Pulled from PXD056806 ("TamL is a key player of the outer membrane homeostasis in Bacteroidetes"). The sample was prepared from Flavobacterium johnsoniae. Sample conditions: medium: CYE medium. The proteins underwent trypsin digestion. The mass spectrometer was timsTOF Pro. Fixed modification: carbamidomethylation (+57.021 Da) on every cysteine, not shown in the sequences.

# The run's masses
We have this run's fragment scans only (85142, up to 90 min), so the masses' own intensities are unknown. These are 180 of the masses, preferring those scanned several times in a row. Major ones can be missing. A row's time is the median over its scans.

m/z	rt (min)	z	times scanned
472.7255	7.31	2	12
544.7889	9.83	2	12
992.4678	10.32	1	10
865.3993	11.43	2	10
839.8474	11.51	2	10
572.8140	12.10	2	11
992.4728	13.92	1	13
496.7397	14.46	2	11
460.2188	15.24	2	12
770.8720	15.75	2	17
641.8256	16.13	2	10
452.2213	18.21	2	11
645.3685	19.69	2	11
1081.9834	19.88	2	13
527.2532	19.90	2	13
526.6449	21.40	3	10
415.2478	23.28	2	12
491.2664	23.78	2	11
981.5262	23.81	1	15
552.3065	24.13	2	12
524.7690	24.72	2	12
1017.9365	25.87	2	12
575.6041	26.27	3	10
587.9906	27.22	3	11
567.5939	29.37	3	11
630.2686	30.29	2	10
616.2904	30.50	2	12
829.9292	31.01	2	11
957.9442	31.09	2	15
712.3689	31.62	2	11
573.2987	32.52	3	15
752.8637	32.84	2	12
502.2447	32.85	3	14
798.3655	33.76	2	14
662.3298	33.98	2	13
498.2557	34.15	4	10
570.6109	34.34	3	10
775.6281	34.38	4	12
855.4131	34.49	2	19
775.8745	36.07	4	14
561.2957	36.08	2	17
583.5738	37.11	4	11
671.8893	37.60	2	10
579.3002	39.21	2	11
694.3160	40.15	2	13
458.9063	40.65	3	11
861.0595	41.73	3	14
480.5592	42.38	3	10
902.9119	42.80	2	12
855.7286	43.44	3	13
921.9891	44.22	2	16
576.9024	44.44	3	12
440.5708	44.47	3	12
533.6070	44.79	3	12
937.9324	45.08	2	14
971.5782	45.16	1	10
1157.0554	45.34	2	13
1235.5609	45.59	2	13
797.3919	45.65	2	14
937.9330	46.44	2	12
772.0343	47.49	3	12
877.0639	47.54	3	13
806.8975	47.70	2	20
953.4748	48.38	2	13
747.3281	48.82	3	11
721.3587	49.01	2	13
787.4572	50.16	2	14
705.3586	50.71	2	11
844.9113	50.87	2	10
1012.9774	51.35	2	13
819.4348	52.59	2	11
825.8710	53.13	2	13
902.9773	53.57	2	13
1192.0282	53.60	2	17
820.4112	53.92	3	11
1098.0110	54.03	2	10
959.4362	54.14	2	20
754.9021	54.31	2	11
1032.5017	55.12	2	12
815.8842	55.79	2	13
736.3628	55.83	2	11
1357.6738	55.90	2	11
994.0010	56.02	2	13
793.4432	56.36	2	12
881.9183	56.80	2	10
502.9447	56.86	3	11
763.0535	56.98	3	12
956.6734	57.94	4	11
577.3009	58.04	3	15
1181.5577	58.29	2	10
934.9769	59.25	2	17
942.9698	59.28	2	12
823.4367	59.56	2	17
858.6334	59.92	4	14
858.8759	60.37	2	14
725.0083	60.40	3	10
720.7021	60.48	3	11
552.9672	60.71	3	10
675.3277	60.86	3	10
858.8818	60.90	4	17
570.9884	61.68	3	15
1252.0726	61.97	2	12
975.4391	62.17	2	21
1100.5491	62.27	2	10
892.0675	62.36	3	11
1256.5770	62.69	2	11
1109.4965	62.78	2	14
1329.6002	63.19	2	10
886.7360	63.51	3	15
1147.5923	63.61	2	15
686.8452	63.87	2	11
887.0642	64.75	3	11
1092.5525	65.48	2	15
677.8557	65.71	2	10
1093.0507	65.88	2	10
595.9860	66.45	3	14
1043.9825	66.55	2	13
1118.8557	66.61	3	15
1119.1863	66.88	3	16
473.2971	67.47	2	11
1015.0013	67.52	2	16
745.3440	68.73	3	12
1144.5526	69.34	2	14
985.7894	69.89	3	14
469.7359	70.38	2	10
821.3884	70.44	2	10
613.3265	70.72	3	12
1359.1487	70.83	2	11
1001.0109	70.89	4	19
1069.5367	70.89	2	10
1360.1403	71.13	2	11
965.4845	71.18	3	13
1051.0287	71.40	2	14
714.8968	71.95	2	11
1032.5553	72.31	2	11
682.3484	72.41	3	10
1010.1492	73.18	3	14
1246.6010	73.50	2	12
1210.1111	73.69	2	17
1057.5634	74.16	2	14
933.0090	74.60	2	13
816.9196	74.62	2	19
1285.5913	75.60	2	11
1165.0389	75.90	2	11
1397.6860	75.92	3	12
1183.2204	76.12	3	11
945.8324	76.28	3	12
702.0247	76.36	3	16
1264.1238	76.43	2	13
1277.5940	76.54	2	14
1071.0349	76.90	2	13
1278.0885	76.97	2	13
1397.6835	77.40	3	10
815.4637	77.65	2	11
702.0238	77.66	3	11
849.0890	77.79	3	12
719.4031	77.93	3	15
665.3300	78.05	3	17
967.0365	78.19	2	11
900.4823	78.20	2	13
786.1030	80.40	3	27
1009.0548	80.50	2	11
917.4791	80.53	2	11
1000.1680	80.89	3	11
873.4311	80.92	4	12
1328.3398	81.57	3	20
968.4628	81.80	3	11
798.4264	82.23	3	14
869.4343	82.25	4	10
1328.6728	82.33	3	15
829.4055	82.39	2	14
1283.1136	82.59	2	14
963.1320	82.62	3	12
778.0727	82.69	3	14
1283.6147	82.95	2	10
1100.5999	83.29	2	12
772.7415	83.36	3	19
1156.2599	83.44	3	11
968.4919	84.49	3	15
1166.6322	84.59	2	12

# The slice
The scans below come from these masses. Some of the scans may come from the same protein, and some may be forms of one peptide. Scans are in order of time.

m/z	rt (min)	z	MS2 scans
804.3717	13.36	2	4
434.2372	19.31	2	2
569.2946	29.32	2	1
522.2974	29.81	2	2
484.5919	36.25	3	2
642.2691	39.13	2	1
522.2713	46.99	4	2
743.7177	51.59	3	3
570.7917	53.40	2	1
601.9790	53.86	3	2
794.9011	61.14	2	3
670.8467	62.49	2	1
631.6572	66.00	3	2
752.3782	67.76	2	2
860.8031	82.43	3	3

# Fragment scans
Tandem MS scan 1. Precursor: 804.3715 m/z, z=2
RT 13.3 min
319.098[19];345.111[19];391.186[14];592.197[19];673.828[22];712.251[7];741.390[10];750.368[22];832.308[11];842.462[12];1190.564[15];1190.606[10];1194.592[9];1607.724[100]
Peptide call: TCGVCTSTHATASVR
Match confidence: 0.90
From: Nickel-dependent hydrogenase, large subunit (Fjoh_3907, A5FD05)
Fragment matches: 673.83 y(13)++; 741.39 y(7); 842.46 y(8); 1190.56 y(11); 1607.72 parent

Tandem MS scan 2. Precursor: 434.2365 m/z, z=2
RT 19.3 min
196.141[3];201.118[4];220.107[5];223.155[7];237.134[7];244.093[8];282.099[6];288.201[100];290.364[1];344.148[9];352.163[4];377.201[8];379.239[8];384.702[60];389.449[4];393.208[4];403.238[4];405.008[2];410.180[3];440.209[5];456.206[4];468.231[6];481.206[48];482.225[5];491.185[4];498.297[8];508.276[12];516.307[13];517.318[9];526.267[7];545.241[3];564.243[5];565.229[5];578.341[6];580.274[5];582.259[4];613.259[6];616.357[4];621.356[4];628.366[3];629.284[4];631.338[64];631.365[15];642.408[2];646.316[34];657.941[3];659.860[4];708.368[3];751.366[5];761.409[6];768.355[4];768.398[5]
Peptide call: VHDLDLR
Match confidence: 0.99
From: Nickel-dependent hydrogenase, large subunit (Fjoh_3907, A5FD05)
Fragment matches: 237.13 b(2); 288.20 y(2); 352.16 b(3); 384.70 y(6)++; 403.24 y(3); 481.21 int. HDLD; 498.30 y(4)-H2O; 516.31 y(4); 580.27 b(5); 631.34 y(5); 751.37 y(6)-NH3; 768.40 y(6)

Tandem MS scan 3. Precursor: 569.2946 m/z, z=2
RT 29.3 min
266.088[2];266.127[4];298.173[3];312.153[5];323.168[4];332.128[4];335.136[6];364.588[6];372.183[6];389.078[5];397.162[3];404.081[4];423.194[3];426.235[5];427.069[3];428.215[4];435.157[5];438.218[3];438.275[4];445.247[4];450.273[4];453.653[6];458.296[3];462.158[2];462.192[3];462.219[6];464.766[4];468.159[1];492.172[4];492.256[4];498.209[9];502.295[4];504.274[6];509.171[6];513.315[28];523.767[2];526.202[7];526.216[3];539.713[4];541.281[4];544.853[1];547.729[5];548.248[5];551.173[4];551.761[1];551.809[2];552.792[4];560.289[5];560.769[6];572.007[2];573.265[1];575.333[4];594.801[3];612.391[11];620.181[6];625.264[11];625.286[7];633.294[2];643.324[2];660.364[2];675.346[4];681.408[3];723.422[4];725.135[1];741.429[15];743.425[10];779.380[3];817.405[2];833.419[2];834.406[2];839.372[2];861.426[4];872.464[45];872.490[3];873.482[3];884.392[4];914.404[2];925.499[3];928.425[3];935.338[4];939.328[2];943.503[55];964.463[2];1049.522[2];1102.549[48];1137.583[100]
Peptide call: GHAMEVGPLAR
Match confidence: 0.99
From: Nickel-dependent hydrogenase, large subunit (Fjoh_3907, A5FD05)
Fragment matches: 266.13 b(3); 332.13 int. AME; 397.16 b(4); 428.22 y(8)-NH3++; 513.32 y(5); 526.20 b(5); 560.29 parent-H2O++; 612.39 y(6); 625.29 b(6); 723.42 y(7)-H2O; 741.43 y(7); 872.46 y(8); 925.50 y(9)-H2O; 943.50 y(9); 1137.58 parent

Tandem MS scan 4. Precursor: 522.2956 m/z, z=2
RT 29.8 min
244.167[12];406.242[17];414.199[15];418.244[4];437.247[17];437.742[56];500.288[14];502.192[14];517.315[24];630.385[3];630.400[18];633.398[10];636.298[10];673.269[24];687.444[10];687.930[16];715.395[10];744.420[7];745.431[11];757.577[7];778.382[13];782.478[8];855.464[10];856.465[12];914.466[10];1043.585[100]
Peptide call: GLENIVKDR
Match confidence: 0.99
From: Nickel-dependent hydrogenase, large subunit (Fjoh_3907, A5FD05)
Fragment matches: 414.20 b(4); 418.24 y(3); 437.25 y(7)++; 500.29 y(4)-NH3; 517.32 y(4); 630.40 y(5); 856.47 y(7)-NH3

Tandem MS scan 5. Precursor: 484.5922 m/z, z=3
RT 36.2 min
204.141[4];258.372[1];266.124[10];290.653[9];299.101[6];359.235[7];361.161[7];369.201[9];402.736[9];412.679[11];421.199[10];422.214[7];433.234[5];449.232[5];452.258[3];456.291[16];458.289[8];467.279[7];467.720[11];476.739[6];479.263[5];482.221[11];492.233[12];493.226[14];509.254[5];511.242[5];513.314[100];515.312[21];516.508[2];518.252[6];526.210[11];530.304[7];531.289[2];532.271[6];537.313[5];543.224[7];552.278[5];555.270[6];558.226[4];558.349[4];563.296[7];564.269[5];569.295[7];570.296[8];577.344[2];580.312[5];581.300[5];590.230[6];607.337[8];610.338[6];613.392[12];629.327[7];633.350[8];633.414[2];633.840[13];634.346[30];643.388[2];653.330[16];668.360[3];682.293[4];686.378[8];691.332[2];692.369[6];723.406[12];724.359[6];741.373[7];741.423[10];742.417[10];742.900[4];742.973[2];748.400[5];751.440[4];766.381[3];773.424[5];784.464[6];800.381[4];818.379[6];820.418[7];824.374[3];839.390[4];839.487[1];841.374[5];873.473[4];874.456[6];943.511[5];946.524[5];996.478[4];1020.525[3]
Compared with scan 3, this peptide measures about 314.18 Da heavier. Recurring here: that scan's y(5), y(7) and y(9).
Peptide call: WKGHAMEVGPLAR
Match confidence: 0.99
From: Nickel-dependent hydrogenase, large subunit (Fjoh_3907, A5FD05)
Fragment matches: 266.12 int. GHA; 290.65 b(5)++; 359.24 y(3); 456.29 y(4); 492.23 b(4)-NH3; 509.25 b(4); 513.31 y(5); 532.27 y(10)-NH3++; 569.30 y(11)++; 633.35 y(12)++; 723.41 y(7)-H2O; 741.42 y(7); 943.51 y(9); 996.48 b(9)

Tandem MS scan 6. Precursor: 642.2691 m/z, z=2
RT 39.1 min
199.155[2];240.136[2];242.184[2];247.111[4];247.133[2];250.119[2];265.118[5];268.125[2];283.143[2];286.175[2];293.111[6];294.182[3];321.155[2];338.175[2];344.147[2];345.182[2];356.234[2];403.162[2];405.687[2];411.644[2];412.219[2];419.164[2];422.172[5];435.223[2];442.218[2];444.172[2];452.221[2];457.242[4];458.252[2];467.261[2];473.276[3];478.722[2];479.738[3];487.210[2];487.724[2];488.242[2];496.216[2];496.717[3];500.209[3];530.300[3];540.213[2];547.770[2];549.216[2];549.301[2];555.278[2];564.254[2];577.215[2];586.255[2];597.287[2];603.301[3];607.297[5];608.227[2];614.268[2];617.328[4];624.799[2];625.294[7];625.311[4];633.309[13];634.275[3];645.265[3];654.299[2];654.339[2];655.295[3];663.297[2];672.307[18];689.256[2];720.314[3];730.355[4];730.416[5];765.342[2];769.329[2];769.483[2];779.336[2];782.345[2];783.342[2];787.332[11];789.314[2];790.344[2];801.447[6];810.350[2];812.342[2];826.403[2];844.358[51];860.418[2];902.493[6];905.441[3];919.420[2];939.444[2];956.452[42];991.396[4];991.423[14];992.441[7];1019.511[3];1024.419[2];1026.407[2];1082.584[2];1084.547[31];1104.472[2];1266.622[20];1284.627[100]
Peptide call: EYFGN(+0.98)GYNYR
Match confidence: 0.99
From: Outer membrane protein beta-barrel domain-containing protein (SAMN05444388_101864, A0A1M5HHW4)
Fragment matches: 265.12 a(2); 293.11 b(2); 321.16 y(2)-NH3; 422.17 b(3)-H2O; 452.22 y(3); 496.22 y(8)++; 672.31 y(5); 787.33 y(6); 844.36 y(7); 991.42 y(8)

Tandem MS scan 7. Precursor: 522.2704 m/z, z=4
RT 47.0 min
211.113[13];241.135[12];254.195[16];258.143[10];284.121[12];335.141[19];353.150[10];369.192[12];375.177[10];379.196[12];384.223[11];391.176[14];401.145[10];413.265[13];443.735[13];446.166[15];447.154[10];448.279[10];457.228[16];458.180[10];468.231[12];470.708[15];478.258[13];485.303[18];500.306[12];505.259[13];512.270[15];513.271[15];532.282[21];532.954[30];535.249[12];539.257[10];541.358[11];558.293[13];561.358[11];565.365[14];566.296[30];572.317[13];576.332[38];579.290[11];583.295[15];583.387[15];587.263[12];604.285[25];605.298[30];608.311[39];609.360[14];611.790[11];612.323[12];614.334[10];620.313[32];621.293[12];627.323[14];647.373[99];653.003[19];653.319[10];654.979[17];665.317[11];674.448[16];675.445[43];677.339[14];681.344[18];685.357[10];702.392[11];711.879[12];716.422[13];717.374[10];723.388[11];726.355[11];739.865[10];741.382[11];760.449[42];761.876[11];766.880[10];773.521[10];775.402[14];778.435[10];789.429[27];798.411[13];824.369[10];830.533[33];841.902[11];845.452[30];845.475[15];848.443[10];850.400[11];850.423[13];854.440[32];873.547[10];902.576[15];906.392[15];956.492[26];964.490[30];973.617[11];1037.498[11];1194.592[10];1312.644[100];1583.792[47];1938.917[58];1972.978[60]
Peptide call: INYTGPKPPYTHLNVDEK
Match confidence: 0.99
From: Nickel-dependent hydrogenase, large subunit (Fjoh_3907, A5FD05)
Fragment matches: 258.14 y(2)-H2O; 379.20 b(7)-NH3++; 384.22 int. TGPK; 391.18 y(3); 457.23 b(12)+++; 513.27 y(13)+++; 532.28 y(14)+++; 532.95 b(14)+++; 566.30 b(10)++; 587.26 y(5)-NH3; 604.29 y(5); 608.31 y(10)++; 620.31 y(16)+++; 685.36 b(12)++; 711.88 y(12)-H2O++; 717.37 y(6); 726.36 int. PYTHLN; 848.44 b(15)++; 854.44 y(7); 1312.64 y(11); 1972.98 y(17)

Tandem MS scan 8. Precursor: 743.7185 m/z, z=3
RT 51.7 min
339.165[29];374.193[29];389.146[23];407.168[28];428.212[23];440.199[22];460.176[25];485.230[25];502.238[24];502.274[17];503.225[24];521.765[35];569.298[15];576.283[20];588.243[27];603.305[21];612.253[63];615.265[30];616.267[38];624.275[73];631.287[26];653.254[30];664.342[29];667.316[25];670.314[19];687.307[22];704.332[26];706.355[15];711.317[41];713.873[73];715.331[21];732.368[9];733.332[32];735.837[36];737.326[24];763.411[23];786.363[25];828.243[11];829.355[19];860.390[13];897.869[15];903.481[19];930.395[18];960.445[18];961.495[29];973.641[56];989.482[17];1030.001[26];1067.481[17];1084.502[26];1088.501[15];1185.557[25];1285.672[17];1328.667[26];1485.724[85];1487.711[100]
Peptide call: VANYQQVVPSTWNASPKDPK
Match confidence: 0.90
From: Nickel-dependent hydrogenase, large subunit (Fjoh_3907, A5FD05)
Fragment matches: 428.21 int. SPKD; 521.77 y(9)++; 576.28 b(5); 664.34 y(12)++; 687.31 b(6)-NH3; 704.33 b(6); 713.87 y(13)++; 763.41 y(14)++; 786.36 b(7)-NH3; 1030.00 y(18)++; 1487.71 b(13)

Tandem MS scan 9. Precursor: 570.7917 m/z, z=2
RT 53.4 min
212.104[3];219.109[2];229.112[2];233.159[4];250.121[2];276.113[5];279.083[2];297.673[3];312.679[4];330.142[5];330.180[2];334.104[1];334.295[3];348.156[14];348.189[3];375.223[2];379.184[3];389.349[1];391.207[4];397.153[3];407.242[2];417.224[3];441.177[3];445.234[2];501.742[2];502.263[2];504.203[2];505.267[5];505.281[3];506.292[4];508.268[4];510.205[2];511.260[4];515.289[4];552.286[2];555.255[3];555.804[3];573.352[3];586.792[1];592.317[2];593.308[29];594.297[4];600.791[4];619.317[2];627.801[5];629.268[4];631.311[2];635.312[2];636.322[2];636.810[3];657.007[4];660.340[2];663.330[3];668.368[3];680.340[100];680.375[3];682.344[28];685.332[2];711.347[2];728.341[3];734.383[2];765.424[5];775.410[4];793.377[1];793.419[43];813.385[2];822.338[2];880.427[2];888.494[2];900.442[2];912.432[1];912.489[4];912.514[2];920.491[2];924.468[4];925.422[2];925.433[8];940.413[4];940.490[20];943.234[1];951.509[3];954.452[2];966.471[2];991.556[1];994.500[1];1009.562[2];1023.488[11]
Peptide call: EAFLSSTMVR
Match confidence: 0.99
From: Nickel-dependent hydrogenase, large subunit (Fjoh_3907, A5FD05)
Fragment matches: 330.14 b(3)-H2O; 330.18 int. FLS-H2O; 348.16 b(3); 348.19 int. FLS; 593.31 y(5); 635.31 b(6); 680.34 y(6); 775.41 y(7)-H2O; 793.42 y(7); 940.49 y(8); 966.47 b(9); 994.50 y(9)-NH3
Probably mixed in: AAHHHIEEVFTPFPVHGLDK (4+, m/z 571.04): 375.22 y(3); 668.37 y(6); 765.42 y(7); 912.49 y(8); 925.43 b(8)

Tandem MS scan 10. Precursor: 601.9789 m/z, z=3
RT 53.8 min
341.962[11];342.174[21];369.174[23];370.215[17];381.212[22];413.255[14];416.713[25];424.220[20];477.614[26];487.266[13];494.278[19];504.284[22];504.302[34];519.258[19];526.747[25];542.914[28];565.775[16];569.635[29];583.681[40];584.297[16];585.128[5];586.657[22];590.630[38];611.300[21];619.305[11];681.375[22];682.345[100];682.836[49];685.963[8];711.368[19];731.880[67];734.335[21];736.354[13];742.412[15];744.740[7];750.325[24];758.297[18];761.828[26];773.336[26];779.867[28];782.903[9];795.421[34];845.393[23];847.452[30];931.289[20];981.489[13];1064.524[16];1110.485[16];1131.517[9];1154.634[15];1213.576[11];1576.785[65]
Peptide call: GGLNVSTLTNIDDNRSK
Match confidence: 0.99
From: Outer membrane protein beta-barrel domain-containing protein (SAMN05444388_101864, A0A1M5HHW4)
Fragment matches: 342.17 b(4); 424.22 y(7)++; 487.27 y(4)-NH3; 504.28 y(4); 619.31 y(5); 682.35 y(12)++; 731.88 y(13)++; 734.34 y(6); 742.41 b(8); 1576.79 y(14)

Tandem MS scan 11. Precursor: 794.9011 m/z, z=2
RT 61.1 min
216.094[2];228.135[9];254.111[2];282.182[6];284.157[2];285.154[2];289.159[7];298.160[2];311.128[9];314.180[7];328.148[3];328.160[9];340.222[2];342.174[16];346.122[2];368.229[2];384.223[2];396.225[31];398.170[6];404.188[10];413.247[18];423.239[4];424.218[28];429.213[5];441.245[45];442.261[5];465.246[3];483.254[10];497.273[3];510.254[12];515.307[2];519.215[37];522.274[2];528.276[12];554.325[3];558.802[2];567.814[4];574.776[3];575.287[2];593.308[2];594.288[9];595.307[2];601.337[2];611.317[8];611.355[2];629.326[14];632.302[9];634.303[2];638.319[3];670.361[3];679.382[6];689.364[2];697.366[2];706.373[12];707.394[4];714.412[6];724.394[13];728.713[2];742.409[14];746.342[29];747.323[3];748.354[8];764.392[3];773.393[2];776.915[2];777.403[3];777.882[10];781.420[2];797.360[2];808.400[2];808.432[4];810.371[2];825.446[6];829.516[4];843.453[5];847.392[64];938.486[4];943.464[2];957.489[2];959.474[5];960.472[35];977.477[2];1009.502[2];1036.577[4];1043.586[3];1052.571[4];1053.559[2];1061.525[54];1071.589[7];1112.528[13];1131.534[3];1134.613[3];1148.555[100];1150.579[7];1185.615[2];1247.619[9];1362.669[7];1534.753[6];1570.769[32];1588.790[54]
Against scan 10, the neutral mass is about 215.13 Da lighter. Shared peaks include that scan's b(4) and b(8). Shifted by that mass, divided by the ion's charge: scan 10's y(4) to 289.16 (y(2) here), y(5) to 404.19 (y(3) here), y(6) to 519.22 (y(4) here), y(12)++ to 574.78 (y(10)++ here).
Peptide call: GGLNVSTLTNIDDNR
Match confidence: 0.99
From: Outer membrane protein beta-barrel domain-containing protein (SAMN05444388_101864, A0A1M5HHW4)
Fragment matches: 228.14 b(3); 285.15 int. GLN; 289.16 y(2); 314.18 a(4); 342.17 b(4); 384.22 int. GLNV; 404.19 y(3); 423.24 b(5)-H2O; 424.22 b(5)-NH3; 441.25 b(5); 519.22 y(4); 528.28 b(6); 574.78 y(10)++; 611.32 b(7)-H2O; 629.33 b(7); 632.30 y(5); 714.41 a(8); 724.39 b(8)-H2O; 742.41 b(8); 746.34 y(6); 825.45 b(9)-H2O; 843.45 b(9); 847.39 y(7); 957.49 b(10); 960.47 y(8); 1052.57 b(11)-H2O; 1053.56 b(11)-NH3; 1061.53 y(9); 1131.53 y(10)-NH3; 1148.56 y(10); 1185.62 b(12); 1247.62 y(11); 1588.79 parent

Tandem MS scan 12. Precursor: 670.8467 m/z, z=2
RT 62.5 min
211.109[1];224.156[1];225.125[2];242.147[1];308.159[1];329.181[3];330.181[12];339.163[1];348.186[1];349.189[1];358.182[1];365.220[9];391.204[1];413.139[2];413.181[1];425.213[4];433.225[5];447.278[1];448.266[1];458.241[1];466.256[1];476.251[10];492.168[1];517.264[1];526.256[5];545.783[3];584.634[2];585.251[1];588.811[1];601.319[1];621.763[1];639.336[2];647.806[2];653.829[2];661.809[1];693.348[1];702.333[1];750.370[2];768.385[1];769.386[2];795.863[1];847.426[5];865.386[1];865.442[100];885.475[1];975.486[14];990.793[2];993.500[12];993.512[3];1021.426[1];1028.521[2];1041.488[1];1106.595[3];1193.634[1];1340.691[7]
Peptide call: FSLQPELTYSR
Match confidence: 0.80
Close rivals: FSLQPEITYSR [0.20]
The sequence fits with Ile and with Leu.
From: Outer membrane protein beta-barrel domain-containing protein (SAMN05444388_101864, A0A1M5HHW4)
Fragment matches, taking the likeliest candidate: 329.18 int. SLQ; 330.18 b(3)-H2O; 348.19 b(3); 425.21 y(3); 433.23 y(7)++; 458.24 b(4)-H2O; 476.25 b(4); 526.26 y(4); 639.34 y(5); 702.33 b(6); 750.37 y(6)-H2O; 768.39 y(6); 847.43 y(7)-H2O; 865.44 y(7); 975.49 y(8)-H2O; 993.50 y(8); 1106.60 y(9); 1193.63 y(10); 1340.69 parent

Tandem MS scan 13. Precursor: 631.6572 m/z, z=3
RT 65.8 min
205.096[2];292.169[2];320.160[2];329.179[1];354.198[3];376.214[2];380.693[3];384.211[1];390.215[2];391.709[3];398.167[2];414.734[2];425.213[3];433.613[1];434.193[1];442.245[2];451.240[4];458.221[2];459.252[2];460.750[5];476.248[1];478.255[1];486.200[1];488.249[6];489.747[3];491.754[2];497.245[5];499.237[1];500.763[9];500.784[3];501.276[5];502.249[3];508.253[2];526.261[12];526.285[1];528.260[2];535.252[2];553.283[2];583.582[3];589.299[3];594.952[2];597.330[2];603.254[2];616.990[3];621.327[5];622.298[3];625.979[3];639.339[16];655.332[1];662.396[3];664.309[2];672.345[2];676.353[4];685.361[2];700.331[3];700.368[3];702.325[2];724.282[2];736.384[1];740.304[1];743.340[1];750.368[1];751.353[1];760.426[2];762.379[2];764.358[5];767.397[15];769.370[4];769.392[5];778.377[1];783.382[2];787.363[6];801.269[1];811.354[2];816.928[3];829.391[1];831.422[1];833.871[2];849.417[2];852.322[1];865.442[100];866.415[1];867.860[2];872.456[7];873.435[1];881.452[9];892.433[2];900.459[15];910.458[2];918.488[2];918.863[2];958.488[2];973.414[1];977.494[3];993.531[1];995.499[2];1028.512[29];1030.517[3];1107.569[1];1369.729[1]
Peptide call: FNKYFSLQPELTYSR
Match confidence: 0.80
Close rivals: FNKYFSLQPEITYSR [0.15]
The sequence fits with Ile and with Leu.
From: Outer membrane protein beta-barrel domain-containing protein (SAMN05444388_101864, A0A1M5HHW4)
Fragment matches, taking the likeliest candidate: 329.18 int. SLQ; 390.22 b(3); 398.17 int. YFS; 425.21 y(3); 476.25 int. FSLQ; 488.25 y(8)-H2O++; 497.25 y(8)++; 508.25 y(4)-H2O; 526.26 y(4); 553.28 b(4); 621.33 y(5)-H2O; 625.98 parent-NH3+++; 639.34 y(5); 750.37 y(6)-H2O; 751.35 y(6)-NH3; 769.37 b(6)-H2O; 787.36 b(6); 865.44 y(7); 873.44 y(14)++; 900.46 b(7); 1028.51 b(8); 1107.57 b(9)-H2O

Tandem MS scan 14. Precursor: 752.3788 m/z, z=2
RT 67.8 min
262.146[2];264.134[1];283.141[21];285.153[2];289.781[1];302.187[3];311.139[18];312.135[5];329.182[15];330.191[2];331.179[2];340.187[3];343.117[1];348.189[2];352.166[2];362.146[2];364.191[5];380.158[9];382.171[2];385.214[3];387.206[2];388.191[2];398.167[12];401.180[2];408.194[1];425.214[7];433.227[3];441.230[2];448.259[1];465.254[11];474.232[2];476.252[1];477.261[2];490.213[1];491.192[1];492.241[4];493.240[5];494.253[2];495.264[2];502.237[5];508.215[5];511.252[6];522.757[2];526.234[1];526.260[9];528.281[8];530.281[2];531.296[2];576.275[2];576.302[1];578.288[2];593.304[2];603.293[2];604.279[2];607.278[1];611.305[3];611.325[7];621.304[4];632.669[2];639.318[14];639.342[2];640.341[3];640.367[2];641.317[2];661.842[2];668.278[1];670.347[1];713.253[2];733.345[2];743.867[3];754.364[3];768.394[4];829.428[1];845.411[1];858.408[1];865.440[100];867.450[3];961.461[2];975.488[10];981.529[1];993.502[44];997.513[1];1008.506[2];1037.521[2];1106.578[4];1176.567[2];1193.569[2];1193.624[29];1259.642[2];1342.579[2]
Peptide call: YFSLQPELTYSR
Match confidence: 0.80
Close rivals: YFSLQPEITYSR [0.15]
The sequence fits with Ile and with Leu.
From: Outer membrane protein beta-barrel domain-containing protein (SAMN05444388_101864, A0A1M5HHW4)
Fragment matches, taking the likeliest candidate: 283.14 a(2); 311.14 b(2); 329.18 int. SLQ; 340.19 int. PEL; 348.19 int. FSL; 380.16 b(3)-H2O; 398.17 b(3); 408.19 y(3)-NH3; 425.21 y(3); 433.23 y(7)++; 476.25 int. FSLQ; 493.24 b(4)-H2O; 511.25 b(4); 526.26 y(4); 621.30 b(5)-H2O; 639.32 b(5); 639.34 y(5); 661.84 y(11)-H2O++; 743.87 parent-NH3++; 768.39 y(6); 865.44 y(7); 961.46 b(8)-NH3; 975.49 y(8)-H2O; 993.50 y(8); 1106.58 y(9); 1176.57 y(10)-NH3; 1193.62 y(10)

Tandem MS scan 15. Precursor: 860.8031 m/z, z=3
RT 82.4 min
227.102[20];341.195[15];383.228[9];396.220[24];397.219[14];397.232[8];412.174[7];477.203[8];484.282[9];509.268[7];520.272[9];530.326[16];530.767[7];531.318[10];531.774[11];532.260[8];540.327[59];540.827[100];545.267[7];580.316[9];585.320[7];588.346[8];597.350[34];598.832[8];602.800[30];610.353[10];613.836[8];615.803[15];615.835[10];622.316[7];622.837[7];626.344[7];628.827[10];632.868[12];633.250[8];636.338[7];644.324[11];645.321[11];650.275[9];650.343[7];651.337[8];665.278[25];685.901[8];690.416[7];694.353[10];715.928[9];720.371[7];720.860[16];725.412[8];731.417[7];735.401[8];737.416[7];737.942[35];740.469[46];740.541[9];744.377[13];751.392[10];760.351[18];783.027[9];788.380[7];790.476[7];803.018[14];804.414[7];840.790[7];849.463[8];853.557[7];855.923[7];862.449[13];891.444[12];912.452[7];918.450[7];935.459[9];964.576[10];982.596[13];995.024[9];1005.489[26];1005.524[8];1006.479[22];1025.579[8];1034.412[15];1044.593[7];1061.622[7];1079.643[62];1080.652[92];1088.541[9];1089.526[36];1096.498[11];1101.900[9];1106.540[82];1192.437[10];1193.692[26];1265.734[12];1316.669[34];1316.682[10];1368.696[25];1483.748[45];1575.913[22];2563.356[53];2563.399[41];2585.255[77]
Peptide call: SPYESTLLNTPIANPELPLEIIR
Match confidence: 0.99
From: Nickel-dependent hydrogenase, large subunit (Fjoh_3907, A5FD05)
Fragment matches: 383.23 int. TPIA; 477.20 b(4); 530.33 y(4); 531.32 y(9)-H2O++; 540.33 y(9)++; 588.35 y(10)-H2O++; 597.35 y(10)++; 632.87 y(11)++; 665.28 b(6); 737.94 y(13)++; 740.47 y(6); 760.35 b(7)-H2O; 853.56 y(7); 891.44 b(8); 964.58 y(8)-H2O; 982.60 y(8); 1005.49 b(9); 1079.64 y(9); 1106.54 b(10); 1193.69 y(10); 1316.67 b(12); 1483.75 b(14)-H2O; 1575.91 y(14)

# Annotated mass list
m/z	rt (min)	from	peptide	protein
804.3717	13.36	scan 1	TCGVCTSTHATASVR	Nickel-dependent hydrogenase, large subunit (A5FD05)
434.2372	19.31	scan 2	VHDLDLR	Nickel-dependent hydrogenase, large subunit (A5FD05)
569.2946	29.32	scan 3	GHAMEVGPLAR	Nickel-dependent hydrogenase, large subunit (A5FD05)
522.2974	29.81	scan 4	GLENIVKDR	Nickel-dependent hydrogenase, large subunit (A5FD05)
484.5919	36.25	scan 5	WKGHAMEVGPLAR	Nickel-dependent hydrogenase, large subunit (A5FD05)
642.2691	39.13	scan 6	EYFGN(+0.98)GYNYR	Outer membrane protein beta-barrel domain-containing protein (A0A1M5HHW4)
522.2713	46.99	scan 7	INYTGPKPPYTHLNVDEK	Nickel-dependent hydrogenase, large subunit (A5FD05)
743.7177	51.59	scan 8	VANYQQVVPSTWNASPKDPK	Nickel-dependent hydrogenase, large subunit (A5FD05)
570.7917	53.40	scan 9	EAFLSSTMVR	Nickel-dependent hydrogenase, large subunit (A5FD05)
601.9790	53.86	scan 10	GGLNVSTLTNIDDNRSK	Outer membrane protein beta-barrel domain-containing protein (A0A1M5HHW4)
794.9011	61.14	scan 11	GGLNVSTLTNIDDNR	Outer membrane protein beta-barrel domain-containing protein (A0A1M5HHW4)
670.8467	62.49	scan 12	FSLQPELTYSR (I or L uncertain)	Outer membrane protein beta-barrel domain-containing protein (A0A1M5HHW4)
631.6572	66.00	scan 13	FNKYFSLQPELTYSR (I or L uncertain)	Outer membrane protein beta-barrel domain-containing protein (A0A1M5HHW4)
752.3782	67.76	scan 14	YFSLQPELTYSR (I or L uncertain)	Outer membrane protein beta-barrel domain-containing protein (A0A1M5HHW4)
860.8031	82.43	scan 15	SPYESTLLNTPIANPELPLEIIR	Nickel-dependent hydrogenase, large subunit (A5FD05)

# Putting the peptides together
- Scans 1, 2, 3, 4, 5, 7, 8, 9 and 15: 9 peptides of Nickel-dependent hydrogenase, large subunit (Fjoh_3907, A5FD05). These scans cover residues 30-48, 60-74, 314-320, 353-370, 379-391, 499-518 and 522-544 of its 578 residues.
- Scans 6, 10, 11, 12, 13 and 14: 6 peptides of Outer membrane protein beta-barrel domain-containing protein (SAMN05444388_101864, A0A1M5HHW4). These scans cover residues 30-46, 59-73 and 80-89 of its 200 residues.